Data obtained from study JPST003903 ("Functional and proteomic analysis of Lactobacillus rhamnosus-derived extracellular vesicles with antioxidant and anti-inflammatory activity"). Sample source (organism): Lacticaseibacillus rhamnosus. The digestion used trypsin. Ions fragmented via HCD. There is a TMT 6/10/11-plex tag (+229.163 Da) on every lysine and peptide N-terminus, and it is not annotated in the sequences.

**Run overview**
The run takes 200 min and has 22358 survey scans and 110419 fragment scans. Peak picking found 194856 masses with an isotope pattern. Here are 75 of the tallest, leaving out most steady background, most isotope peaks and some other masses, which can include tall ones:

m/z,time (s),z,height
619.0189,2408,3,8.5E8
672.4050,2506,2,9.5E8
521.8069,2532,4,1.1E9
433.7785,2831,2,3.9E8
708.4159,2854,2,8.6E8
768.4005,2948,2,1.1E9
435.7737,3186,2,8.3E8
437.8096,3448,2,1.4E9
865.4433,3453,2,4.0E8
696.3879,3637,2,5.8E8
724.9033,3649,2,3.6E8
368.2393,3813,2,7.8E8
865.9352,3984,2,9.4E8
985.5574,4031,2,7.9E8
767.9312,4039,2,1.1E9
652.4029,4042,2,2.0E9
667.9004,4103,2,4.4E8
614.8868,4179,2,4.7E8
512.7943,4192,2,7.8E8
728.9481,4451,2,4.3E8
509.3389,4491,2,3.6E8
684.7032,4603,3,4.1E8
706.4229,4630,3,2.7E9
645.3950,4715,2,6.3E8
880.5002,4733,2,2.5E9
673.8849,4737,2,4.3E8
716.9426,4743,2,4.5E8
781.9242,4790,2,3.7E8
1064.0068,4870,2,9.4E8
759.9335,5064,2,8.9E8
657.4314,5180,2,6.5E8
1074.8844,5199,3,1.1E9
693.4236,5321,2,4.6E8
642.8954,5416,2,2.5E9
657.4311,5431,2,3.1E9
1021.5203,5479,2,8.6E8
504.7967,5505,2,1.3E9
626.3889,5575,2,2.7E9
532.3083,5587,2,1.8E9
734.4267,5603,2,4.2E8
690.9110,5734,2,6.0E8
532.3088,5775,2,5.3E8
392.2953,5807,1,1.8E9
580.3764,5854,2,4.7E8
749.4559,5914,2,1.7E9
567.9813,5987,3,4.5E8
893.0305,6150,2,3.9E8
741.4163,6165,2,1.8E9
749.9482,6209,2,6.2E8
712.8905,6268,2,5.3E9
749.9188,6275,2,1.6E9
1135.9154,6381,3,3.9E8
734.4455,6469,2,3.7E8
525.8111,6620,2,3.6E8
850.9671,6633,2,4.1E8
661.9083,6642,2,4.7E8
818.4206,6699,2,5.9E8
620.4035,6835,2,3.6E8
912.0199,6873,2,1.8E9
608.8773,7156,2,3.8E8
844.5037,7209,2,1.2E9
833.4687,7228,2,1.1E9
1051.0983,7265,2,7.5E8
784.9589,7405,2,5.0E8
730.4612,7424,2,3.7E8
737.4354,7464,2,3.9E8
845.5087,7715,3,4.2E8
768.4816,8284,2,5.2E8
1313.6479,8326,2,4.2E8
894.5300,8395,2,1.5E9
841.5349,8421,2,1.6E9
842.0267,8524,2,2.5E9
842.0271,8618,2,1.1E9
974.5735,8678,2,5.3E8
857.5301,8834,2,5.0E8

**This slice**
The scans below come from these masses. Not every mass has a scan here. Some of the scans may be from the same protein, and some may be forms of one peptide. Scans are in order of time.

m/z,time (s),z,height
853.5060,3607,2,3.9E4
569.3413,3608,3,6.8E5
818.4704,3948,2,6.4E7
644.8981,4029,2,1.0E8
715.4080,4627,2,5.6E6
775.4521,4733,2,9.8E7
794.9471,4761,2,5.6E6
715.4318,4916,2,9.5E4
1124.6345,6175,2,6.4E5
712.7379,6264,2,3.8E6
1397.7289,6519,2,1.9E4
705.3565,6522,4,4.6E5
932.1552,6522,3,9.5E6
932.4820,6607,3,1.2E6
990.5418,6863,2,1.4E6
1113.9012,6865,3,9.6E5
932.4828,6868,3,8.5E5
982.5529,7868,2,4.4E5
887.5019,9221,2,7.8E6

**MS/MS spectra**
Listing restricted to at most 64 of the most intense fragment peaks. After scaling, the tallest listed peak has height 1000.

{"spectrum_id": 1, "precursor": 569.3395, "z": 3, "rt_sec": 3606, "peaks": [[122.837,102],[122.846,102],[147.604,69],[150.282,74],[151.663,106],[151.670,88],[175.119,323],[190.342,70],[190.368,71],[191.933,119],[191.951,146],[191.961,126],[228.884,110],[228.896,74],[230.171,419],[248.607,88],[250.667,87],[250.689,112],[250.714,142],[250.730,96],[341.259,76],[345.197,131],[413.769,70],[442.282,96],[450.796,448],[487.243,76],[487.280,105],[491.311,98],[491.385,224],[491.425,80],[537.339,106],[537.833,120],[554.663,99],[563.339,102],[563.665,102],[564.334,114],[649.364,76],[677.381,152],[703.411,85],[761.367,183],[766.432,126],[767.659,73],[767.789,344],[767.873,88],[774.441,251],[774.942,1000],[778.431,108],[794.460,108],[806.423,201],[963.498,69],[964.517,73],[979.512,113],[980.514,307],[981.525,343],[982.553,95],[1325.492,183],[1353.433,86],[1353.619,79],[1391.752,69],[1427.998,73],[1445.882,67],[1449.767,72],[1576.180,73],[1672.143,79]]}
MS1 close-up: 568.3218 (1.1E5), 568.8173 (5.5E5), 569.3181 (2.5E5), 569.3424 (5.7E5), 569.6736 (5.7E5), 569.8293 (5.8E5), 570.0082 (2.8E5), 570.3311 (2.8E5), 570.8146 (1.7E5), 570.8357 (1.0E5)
Assignments: 450.796 y6++, 230.171 tag ion, 175.119 y1, 806.423 b5, 677.381 b4, 778.431 a5, 563.339 b3, 563.665 parent-NH3+++, 442.282 y6-NH3++, 703.411 y10++, 413.769 y5-NH3++
Proposed sequence: AYVNEGPTLKR 0.98
From: Large ribosomal subunit protein uL22 (rplV, A0AAX0JZN4)

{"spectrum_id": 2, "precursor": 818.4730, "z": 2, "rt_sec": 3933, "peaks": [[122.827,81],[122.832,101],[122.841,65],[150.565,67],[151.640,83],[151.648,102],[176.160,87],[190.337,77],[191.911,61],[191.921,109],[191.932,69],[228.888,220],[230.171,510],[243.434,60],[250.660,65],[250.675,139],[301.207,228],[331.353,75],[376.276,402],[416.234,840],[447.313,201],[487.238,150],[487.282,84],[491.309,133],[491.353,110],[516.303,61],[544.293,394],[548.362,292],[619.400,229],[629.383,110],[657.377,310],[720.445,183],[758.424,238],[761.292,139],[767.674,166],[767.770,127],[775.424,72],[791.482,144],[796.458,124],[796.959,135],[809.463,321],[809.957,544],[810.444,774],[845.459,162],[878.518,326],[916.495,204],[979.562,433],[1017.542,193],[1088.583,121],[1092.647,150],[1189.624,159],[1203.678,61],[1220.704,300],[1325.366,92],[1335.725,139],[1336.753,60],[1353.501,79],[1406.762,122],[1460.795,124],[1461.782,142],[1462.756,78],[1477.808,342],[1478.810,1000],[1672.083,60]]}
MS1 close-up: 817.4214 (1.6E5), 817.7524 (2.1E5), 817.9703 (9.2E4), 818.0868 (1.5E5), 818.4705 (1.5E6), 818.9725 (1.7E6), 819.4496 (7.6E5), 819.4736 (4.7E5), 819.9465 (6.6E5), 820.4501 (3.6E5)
Assignments: 416.234 b2, 809.957 parent-NH3++, 230.171 tag ion, 979.562 y8, 376.276 y1, 544.293 b3, 878.518 y7, 809.463 parent-H2O++, 657.377 b4, 1220.704 y10, 548.362 y3, 758.424 b5, 619.400 y4, 301.207 b1, 916.495 b7, 447.313 y2, 1017.542 b8, 720.445 y5, 845.459 b6, 1189.624 b10, 1092.647 y9, 791.482 y6, 1335.725 y11, 1088.583 b9, 629.383 a4, 516.303 a3, 1203.678 y10-NH3
Proposed sequence: ADQITSATATAK 0.99
From: Large ribosomal subunit protein uL22 (rplV, A0AAX0JZN4)

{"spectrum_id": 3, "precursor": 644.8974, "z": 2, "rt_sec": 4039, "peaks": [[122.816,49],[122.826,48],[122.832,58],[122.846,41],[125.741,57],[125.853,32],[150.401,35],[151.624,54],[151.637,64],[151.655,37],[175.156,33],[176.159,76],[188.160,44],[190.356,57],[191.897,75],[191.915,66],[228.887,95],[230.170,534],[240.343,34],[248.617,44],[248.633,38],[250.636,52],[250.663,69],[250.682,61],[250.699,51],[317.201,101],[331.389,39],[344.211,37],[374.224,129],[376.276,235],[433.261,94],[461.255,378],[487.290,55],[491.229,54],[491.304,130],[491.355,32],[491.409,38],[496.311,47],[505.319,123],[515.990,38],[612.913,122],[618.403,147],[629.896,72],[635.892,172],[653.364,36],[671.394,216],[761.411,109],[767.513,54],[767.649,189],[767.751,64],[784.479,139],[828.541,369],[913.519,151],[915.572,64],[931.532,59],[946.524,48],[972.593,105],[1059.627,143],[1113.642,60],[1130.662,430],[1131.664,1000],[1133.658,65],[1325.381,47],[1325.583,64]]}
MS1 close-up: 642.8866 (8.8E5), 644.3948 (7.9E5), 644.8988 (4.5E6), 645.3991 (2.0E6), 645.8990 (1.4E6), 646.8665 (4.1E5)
Assignments: 230.170 tag ion, 461.255 b3, 828.541 y5, 376.276 y1, 671.394 b5, 635.892 parent-H2O++, 913.519 b7, 618.403 y3, 784.479 b6, 374.224 b2, 505.319 y2, 972.593 y7, 317.201 b1, 433.261 a3, 915.572 y6
Proposed sequence: SGSPIIEK 0.99
From: Large ribosomal subunit protein uL22 (rplV, A0AAX0JZN4)

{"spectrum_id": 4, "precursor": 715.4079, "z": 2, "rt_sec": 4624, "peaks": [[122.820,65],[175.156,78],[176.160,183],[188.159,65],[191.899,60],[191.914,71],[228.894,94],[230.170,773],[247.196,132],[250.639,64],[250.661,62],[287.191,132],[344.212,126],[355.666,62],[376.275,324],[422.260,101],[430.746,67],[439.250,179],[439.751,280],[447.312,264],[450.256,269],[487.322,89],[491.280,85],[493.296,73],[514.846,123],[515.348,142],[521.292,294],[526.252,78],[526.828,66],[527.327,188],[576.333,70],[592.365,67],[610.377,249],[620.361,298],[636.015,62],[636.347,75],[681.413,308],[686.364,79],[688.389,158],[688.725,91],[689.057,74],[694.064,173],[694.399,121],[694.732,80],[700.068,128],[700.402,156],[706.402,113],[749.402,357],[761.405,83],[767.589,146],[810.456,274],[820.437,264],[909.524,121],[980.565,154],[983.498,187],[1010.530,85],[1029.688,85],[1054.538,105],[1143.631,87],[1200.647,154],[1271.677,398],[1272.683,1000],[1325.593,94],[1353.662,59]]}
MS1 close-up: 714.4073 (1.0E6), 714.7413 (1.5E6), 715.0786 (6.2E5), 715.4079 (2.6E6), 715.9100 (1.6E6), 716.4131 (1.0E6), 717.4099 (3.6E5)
Assignments: 230.170 tag ion, 749.402 b5, 376.275 y1, 681.413 y4, 620.361 b4, 521.292 b3, 810.456 y5, 450.256 b2, 820.437 b6, 447.312 y2, 610.377 y3, 983.498 b7, 980.565 y7, 287.191 b1, 909.524 y6, 706.402 parent-H2O++, 1054.538 b8, 422.260 a2, 1143.631 y8, 493.296 a3, 592.365 y3-H2O
Proposed sequence: GYAVEAYAK 0.99
From: HAD family phosphatase (H0N82_07270, A0A853J498)

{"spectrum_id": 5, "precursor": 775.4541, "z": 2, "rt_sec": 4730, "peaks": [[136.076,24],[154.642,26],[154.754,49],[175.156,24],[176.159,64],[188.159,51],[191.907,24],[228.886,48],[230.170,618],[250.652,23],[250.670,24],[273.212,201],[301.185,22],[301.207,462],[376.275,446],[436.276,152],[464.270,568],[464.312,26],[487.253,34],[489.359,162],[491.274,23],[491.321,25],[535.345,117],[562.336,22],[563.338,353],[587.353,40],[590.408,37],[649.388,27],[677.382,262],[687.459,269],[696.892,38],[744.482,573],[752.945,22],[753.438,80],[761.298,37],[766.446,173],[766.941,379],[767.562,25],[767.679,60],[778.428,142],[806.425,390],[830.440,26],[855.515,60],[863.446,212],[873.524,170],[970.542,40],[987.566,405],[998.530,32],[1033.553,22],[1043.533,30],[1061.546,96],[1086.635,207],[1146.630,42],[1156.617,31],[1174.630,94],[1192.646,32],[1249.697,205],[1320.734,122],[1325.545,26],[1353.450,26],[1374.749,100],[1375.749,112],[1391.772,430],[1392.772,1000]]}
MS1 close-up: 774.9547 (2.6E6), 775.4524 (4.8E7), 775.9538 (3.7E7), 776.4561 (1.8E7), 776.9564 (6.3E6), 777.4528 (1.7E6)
Compared with scan 1, this peptide measures about 156.10 Da lighter. The peaks in common include scan 1's b3, b4 and b5.
Assignments: 230.170 tag ion, 744.482 y5, 464.270 b2, 301.207 b1, 376.275 y1, 987.566 y7, 806.425 b5, 766.941 parent-NH3++, 563.338 b3, 687.459 y4, 677.382 b4, 863.446 b6, 1086.635 y8, 1249.697 y9, 273.212 a1, 766.446 parent-H2O++, 873.524 y6, 489.359 y2, 436.276 a2, 778.428 a5, 535.345 a3, 1061.546 b8, 1174.630 b9, 855.515 y6-H2O, 1146.630 a9, 970.542 y7-NH3, 590.408 y3, 1156.617 b9-H2O, 1043.533 b8-H2O, 649.388 a4, 136.076 immonium Y, 1033.553 a8
Proposed sequence: AYVNEGPTLK 0.99
From: Large ribosomal subunit protein uL22 (rplV, A0AAX0JZN4)

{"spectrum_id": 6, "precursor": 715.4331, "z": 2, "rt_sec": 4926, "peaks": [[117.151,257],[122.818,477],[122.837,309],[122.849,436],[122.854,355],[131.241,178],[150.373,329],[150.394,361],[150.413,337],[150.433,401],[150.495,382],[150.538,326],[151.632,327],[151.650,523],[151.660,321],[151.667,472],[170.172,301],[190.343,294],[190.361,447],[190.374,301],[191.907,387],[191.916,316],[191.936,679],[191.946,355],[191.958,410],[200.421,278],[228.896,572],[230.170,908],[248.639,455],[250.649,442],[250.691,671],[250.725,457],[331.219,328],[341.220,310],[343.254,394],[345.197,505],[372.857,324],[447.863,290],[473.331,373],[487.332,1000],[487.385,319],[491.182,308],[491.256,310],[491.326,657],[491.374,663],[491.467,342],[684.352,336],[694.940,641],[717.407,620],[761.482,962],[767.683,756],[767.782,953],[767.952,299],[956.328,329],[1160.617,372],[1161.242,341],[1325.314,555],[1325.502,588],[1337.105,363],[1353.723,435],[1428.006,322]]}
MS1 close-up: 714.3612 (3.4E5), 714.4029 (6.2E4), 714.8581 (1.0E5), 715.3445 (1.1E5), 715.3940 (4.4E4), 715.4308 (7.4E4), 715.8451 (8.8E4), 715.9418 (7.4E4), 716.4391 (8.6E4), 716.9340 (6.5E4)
Assignments: no ion series assigned
Proposed sequence: no peptide assigned

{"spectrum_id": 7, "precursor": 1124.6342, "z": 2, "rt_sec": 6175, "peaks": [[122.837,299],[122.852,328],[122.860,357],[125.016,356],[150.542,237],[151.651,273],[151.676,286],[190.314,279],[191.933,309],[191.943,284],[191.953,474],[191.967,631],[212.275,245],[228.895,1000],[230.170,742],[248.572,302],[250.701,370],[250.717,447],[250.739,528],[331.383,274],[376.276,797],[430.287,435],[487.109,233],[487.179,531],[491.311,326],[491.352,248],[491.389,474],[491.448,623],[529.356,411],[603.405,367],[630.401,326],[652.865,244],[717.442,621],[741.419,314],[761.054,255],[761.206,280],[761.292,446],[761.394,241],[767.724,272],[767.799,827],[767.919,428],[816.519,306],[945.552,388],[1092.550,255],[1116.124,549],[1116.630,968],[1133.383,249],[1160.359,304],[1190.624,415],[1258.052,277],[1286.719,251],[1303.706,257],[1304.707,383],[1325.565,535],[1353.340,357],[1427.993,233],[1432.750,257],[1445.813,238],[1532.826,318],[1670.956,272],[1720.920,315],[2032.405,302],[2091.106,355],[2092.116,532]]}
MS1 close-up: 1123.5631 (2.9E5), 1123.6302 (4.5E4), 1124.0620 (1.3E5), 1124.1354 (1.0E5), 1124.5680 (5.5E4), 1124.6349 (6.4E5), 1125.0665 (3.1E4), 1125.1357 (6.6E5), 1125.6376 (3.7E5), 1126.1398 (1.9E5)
Assignments: 1116.630 parent-NH3++ 13C, 376.276 y1, 230.170 tag ion, 717.442 b5, 1116.124 parent-NH3++, 430.287 b2, 1190.624 b10, 529.356 b3, 945.552 y6, 1304.707 b11 13C, 603.405 y3, 630.401 b4, 816.519 y5, 1303.706 b11, 1432.750 b12, 1286.719 y9
Proposed sequence: LSVTSSSANNIEVNNIK 0.99
From: HAD family phosphatase (H0N82_07270, A0A853J498)

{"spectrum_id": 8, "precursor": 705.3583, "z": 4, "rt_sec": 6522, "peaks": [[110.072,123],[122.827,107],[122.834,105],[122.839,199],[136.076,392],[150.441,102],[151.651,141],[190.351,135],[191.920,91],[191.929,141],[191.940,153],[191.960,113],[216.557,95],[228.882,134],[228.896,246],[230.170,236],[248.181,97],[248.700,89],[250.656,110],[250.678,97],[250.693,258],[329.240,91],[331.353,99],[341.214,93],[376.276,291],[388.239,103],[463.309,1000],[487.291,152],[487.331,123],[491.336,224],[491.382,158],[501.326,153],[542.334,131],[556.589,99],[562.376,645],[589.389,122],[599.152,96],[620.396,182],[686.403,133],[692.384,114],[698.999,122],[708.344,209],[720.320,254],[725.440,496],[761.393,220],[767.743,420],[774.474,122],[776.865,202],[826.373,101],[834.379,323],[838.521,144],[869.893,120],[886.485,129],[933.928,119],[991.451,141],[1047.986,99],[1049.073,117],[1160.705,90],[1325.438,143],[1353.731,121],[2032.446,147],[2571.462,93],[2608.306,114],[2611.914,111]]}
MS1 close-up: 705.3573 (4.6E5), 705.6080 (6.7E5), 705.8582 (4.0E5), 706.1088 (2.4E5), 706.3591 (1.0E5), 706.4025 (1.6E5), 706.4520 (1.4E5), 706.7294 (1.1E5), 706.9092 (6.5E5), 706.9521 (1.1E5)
Assignments: 463.309 y2, 562.376 y3, 725.440 y4, 136.076 immonium Y, 834.379 b13++, 376.276 y1, 720.320 b11++, 230.170 tag ion, 776.865 b12++, 501.326 b3, 838.521 y5, 686.403 b5, 886.485 b7, 110.072 immonium H, 869.893 b14++, 933.928 b15++, 388.239 b2
Proposed sequence: SAIANAEHNYDLDAQNLYVSK, carrying an aluminium ion in place of three protons (+23.958 Da) at an undetermined site 0.90
From: Large ribosomal subunit protein uL22 (rplV, A0AAX0JZN4)

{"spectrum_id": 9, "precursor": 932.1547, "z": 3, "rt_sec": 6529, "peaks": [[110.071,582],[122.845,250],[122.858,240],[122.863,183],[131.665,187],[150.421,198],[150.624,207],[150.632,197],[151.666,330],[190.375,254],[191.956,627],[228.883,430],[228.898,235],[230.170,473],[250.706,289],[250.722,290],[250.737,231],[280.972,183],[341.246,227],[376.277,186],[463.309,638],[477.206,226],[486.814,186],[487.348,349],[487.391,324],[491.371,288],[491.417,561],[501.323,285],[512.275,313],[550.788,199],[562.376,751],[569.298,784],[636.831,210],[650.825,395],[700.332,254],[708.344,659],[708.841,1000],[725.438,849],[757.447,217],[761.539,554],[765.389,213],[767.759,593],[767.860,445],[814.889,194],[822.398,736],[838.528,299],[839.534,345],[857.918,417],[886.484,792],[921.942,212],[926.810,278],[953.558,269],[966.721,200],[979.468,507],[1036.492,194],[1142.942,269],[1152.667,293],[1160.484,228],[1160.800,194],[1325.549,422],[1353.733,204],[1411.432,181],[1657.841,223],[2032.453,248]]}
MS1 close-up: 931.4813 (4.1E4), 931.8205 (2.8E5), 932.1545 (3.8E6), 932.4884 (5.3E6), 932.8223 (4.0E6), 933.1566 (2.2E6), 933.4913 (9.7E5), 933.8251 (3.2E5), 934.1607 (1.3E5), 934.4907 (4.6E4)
Compared with scan 8, the neutral mass is about 23.96 Da lighter. Recurring here: that scan's b3, b7, y1, y2, y3, y4 and y5. Moved by the same mass, divided by the ion's charge: that scan's b11++ to 708.344, b13++ to 822.398, b14++ to 857.918, b15++ to 921.942.
Assignments: 708.841 b11++ 13C, 725.438 y4, 886.484 b7, 569.298 b9++, 562.376 y3, 822.398 b13++, 708.344 b11++, 463.309 y2, 110.071 immonium H, 230.170 tag ion, 857.918 b14++, 650.825 b10++, 512.275 b8++, 838.528 y5, 501.323 b3, 757.447 b6, 921.942 b15++, 376.277 y1
Proposed sequence: SAIANAEHNYDLDAQNLYVSK 0.99
From: Large ribosomal subunit protein uL22 (rplV, A0AAX0JZN4)

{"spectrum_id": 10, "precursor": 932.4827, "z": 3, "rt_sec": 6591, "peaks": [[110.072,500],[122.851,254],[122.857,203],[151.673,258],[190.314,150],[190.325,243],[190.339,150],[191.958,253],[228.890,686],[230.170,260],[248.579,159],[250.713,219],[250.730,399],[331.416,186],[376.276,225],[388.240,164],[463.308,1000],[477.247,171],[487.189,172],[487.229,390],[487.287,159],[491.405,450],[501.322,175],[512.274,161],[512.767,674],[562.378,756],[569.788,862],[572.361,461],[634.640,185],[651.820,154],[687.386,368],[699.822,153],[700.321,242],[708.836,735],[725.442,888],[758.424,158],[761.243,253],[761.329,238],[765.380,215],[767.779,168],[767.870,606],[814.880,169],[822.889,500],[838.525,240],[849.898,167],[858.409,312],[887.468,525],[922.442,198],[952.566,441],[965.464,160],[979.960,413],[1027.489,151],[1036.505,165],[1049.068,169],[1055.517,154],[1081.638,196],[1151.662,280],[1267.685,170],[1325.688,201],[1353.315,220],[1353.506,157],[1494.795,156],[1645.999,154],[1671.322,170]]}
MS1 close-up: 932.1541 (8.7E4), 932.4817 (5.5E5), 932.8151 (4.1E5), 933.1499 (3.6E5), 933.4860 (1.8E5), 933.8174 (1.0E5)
Against scan 9, the neutral mass is about 0.98 Da heavier. Recurring here: that scan's b3, y1, y2, y3, y4 and y5. Moved by the same mass, divided by the ion's charge: that scan's b6 to 758.424, b7 to 887.468, b8++ to 512.767, b9++ to 569.788, b11++ to 708.836.
Assignments: 463.308 y2, 725.442 y4, 569.788 b9++, 562.378 y3, 708.836 b11++, 512.767 b8++, 887.468 b7, 822.889 b13++, 110.072 immonium H, 572.361 b4, 952.566 y6, 687.386 b5, 858.409 b14++, 1151.662 y8, 230.170 tag ion, 700.321 b11-NH3++, 838.525 y5, 376.276 y1, 765.380 b12++, 922.442 b15++, 501.322 b3, 849.898 b14-NH3++, 388.240 b2, 758.424 b6, 1494.795 y11, 699.822 b11-H2O++, 1027.489 b17-NH3++
Proposed sequence: SAIAN(+0.98)AEHNYDLDAQNLYVSK 0.99
From: Large ribosomal subunit protein uL22 (rplV, A0AAX0JZN4)

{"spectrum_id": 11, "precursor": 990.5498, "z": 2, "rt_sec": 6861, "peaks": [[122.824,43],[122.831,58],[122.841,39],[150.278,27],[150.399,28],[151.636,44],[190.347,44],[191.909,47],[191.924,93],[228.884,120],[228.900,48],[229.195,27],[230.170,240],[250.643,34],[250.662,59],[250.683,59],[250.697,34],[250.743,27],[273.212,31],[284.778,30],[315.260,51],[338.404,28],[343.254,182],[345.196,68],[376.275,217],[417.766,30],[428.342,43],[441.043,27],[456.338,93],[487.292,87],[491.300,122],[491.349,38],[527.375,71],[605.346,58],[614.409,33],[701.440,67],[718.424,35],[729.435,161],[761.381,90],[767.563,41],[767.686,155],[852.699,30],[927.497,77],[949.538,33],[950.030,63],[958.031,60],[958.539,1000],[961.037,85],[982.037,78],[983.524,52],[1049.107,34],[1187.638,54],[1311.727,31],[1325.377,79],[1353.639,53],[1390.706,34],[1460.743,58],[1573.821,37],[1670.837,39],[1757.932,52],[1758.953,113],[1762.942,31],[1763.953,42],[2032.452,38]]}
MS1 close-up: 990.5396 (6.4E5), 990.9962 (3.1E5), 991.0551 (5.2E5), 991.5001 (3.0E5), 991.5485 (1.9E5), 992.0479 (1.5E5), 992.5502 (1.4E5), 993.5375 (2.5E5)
Assignments: 958.539 parent-CH4SO++, 230.170 tag ion, 376.275 y1, 343.254 b1, 729.435 b5, 491.300 y2, 456.338 b2, 927.497 b7-CH4SO, 527.375 b3, 701.440 a5, 605.346 y3, 1460.743 y12-CH4SO, 315.260 a1, 428.342 a2, 1573.821 y13-CH4SO, 718.424 y4, 614.409 b4, 1311.727 b11-CH4SO
Proposed sequence: LIASDM(+15.99)DGTLLNDK 0.90
From: HAD family phosphatase (H0N82_07270, A0A853J498)

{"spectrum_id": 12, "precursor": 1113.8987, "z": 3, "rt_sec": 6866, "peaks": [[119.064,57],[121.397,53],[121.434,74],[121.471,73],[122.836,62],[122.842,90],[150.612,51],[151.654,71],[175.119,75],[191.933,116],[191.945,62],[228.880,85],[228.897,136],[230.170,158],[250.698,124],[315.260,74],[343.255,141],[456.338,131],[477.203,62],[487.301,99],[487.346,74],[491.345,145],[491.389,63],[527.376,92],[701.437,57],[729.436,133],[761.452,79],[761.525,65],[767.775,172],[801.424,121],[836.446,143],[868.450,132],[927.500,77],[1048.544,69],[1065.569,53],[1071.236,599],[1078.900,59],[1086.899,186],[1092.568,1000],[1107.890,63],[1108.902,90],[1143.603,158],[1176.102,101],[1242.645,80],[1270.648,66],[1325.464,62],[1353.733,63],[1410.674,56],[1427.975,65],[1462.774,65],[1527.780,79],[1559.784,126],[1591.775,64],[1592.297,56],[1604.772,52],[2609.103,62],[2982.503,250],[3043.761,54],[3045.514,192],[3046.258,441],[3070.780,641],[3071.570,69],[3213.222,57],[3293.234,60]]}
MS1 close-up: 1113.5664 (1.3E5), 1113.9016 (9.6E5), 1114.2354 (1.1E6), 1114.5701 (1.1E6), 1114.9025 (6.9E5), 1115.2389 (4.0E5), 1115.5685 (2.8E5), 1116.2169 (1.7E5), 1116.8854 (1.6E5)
Relative to scan 11, the neutral mass is about 1359.59 Da heavier. Recurring here: scan 11's b1, b2, b3 and b5.
Assignments: 1092.568 parent-CH4SO+++, 230.170 tag ion, 836.446 y13-CH4SO++, 343.255 b1, 729.436 b5, 868.450 y13++, 456.338 b2, 801.424 y7, 487.301 y4, 527.376 b3, 927.500 b7-CH4SO, 175.119 y1, 315.260 a1, 1107.890 parent-H2O+++, 701.437 a5
Proposed sequence: LIASDM(+15.99)DGTLLNDKM(+15.99)EVSDENAQAIR 0.90
From: HAD family phosphatase (H0N82_07270, A0A853J498)

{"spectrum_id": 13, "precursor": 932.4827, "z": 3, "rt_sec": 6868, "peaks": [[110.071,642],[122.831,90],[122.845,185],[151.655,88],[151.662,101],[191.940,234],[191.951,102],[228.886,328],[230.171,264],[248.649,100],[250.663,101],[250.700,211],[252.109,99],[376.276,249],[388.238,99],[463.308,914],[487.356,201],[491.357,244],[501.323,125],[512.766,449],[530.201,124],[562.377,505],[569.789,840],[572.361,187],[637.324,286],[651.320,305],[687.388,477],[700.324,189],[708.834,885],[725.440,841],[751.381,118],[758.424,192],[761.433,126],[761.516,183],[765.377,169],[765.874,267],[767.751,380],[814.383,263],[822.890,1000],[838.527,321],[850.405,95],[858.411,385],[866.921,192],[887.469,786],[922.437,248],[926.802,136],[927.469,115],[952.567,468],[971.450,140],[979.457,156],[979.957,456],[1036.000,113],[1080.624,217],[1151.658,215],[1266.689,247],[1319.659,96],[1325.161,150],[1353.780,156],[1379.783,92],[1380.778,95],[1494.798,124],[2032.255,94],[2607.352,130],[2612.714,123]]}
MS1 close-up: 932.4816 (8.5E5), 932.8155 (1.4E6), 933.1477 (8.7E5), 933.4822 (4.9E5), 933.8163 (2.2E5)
Same precursor as scan 10, but 5 min later. Recurring here: scan 10's y1, y2, y3, y4, y5, y6, y8 and y11.
Assignments: 822.890 b13++, 463.308 y2, 708.834 b11++, 725.440 y4, 569.789 b9++, 887.469 b7, 110.071 immonium H, 562.377 y3, 687.388 b5, 952.567 y6, 512.766 b8++, 858.411 b14++, 838.527 y5, 651.320 b10++, 765.874 b12++ 13C, 230.171 tag ion, 814.383 b13-NH3++, 376.276 y1, 922.437 b15++, 1266.689 y9, 1080.624 y7, 1151.658 y8, 758.424 b6, 700.324 b11-NH3++, 572.361 b4, 765.377 b12++, 979.457 b16++, 926.802 parent-NH3+++, 501.323 b3, 530.201 internal-HNYD, 1494.798 y11, 1036.000 b17++, 388.238 b2, 252.109 internal-HN, 1380.778 y10 13C, 1379.783 y10
Proposed sequence: SAIAN(+0.98)AEHNYDLDAQNLYVSK 0.99
From: Large ribosomal subunit protein uL22 (rplV, A0AAX0JZN4)

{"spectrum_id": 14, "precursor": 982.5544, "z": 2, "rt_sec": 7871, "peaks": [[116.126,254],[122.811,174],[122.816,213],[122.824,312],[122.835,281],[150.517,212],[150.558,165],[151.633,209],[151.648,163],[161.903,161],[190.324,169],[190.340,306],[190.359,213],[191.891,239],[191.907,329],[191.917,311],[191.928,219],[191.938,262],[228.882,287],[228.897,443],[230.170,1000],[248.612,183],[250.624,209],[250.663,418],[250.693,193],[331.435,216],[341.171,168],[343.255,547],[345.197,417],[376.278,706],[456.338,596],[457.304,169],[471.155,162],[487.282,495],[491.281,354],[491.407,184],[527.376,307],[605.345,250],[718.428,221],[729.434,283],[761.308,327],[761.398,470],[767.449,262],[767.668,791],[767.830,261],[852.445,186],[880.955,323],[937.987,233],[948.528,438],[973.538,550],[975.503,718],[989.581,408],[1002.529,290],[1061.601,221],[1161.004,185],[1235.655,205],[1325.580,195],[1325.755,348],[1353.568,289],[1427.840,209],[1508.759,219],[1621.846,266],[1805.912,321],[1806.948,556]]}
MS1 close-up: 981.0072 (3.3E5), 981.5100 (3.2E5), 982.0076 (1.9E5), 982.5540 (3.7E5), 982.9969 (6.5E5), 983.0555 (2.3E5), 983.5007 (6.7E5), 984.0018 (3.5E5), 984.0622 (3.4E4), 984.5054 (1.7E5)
Relative to scan 11, this peptide measures about 15.99 Da lighter. The peaks in common include scan 11's b1, b2, b3, b5, y1, y3 and y4.
Assignments: 230.170 tag ion, 975.503 b7, 376.278 y1, 456.338 b2, 973.538 parent-H2O++, 343.255 b1, 989.581 y7, 527.376 b3, 729.434 b5, 1621.846 y13, 605.345 y3, 718.428 y4, 1508.759 y12, 1235.655 y9
Proposed sequence: LIASDMDGTLLNDK 0.90
From: HAD family phosphatase (H0N82_07270, A0A853J498)

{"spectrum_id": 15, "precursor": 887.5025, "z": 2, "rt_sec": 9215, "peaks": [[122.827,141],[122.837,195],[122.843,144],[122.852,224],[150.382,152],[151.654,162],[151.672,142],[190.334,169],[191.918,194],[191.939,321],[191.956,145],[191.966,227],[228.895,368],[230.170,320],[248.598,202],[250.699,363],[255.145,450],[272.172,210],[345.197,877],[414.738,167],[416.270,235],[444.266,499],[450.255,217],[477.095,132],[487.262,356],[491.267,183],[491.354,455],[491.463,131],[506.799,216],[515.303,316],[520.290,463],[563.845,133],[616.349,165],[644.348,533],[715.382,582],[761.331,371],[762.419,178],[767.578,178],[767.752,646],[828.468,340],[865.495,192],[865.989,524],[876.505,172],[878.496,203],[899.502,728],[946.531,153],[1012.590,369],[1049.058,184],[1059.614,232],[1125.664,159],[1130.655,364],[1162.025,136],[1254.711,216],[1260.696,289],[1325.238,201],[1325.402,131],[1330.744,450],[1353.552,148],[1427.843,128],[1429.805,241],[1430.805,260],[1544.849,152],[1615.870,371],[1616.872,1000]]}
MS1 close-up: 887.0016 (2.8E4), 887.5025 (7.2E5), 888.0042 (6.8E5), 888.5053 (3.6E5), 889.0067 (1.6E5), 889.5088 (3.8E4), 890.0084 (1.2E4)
Assignments: 345.197 b1, 899.502 b7, 715.382 b5, 644.348 b4, 444.266 b2, 520.290 y4, 1330.744 y12, 255.145 y2-NH3, 1012.590 b8, 1130.655 y10, 828.468 b6, 230.170 tag ion, 515.303 b3, 1430.805 y13 13C, 1429.805 y13, 416.270 a2, 1059.614 y9, 1254.711 b10, 272.172 y2, 878.496 parent-H2O++, 762.419 y6, 616.349 a4, 1125.664 b9, 946.531 y8
Proposed sequence: DVAEALAILEFTPR 0.99
From: Large ribosomal subunit protein uL22 (rplV, A0AAX0JZN4)

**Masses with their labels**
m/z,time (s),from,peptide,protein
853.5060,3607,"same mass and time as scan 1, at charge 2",AYVNEGPTLKR,rplV
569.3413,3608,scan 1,AYVNEGPTLKR,rplV
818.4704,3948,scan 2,ADQITSATATAK,rplV
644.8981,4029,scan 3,SGSPIIEK,rplV
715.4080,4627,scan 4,GYAVEAYAK,HAD family phosphatase (A0A853J498)
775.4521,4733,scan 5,AYVNEGPTLK,rplV
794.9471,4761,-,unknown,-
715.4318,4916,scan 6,unknown,-
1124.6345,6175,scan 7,LSVTSSSANNIEVNNIK,HAD family phosphatase (A0A853J498)
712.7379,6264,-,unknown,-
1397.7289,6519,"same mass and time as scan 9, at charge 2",SAIANAEHNYDLDAQNLYVSK,rplV
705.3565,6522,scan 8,"SAIANAEHNYDLDAQNLYVSK plus an aluminium ion in place of three protons (+23.958 Da), site not determined",rplV
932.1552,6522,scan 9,SAIANAEHNYDLDAQNLYVSK,rplV
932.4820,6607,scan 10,SAIAN(+0.98)AEHNYDLDAQNLYVSK,rplV
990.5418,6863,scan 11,LIASDM(+15.99)DGTLLNDK,HAD family phosphatase (A0A853J498)
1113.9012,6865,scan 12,LIASDM(+15.99)DGTLLNDKM(+15.99)EVSDENAQAIR,HAD family phosphatase (A0A853J498)
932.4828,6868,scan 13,SAIAN(+0.98)AEHNYDLDAQNLYVSK,rplV
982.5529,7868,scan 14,LIASDMDGTLLNDK,HAD family phosphatase (A0A853J498)
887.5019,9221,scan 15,DVAEALAILEFTPR,rplV

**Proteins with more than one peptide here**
- Scans 1, 2, 3, 5, 8, 9, 10, 13 and 15: 6 peptides of Large ribosomal subunit protein uL22 (rplV, A0AAX0JZN4). These scans cover residues 2-13, 33-54 and 58-89 of its 117 residues.
- Scans 4, 7, 11, 12 and 14: 4 peptides of HAD family phosphatase (H0N82_07270, A0A853J498). These scans cover residues 4-29, 195-211 and 215-223 of its 297 residues.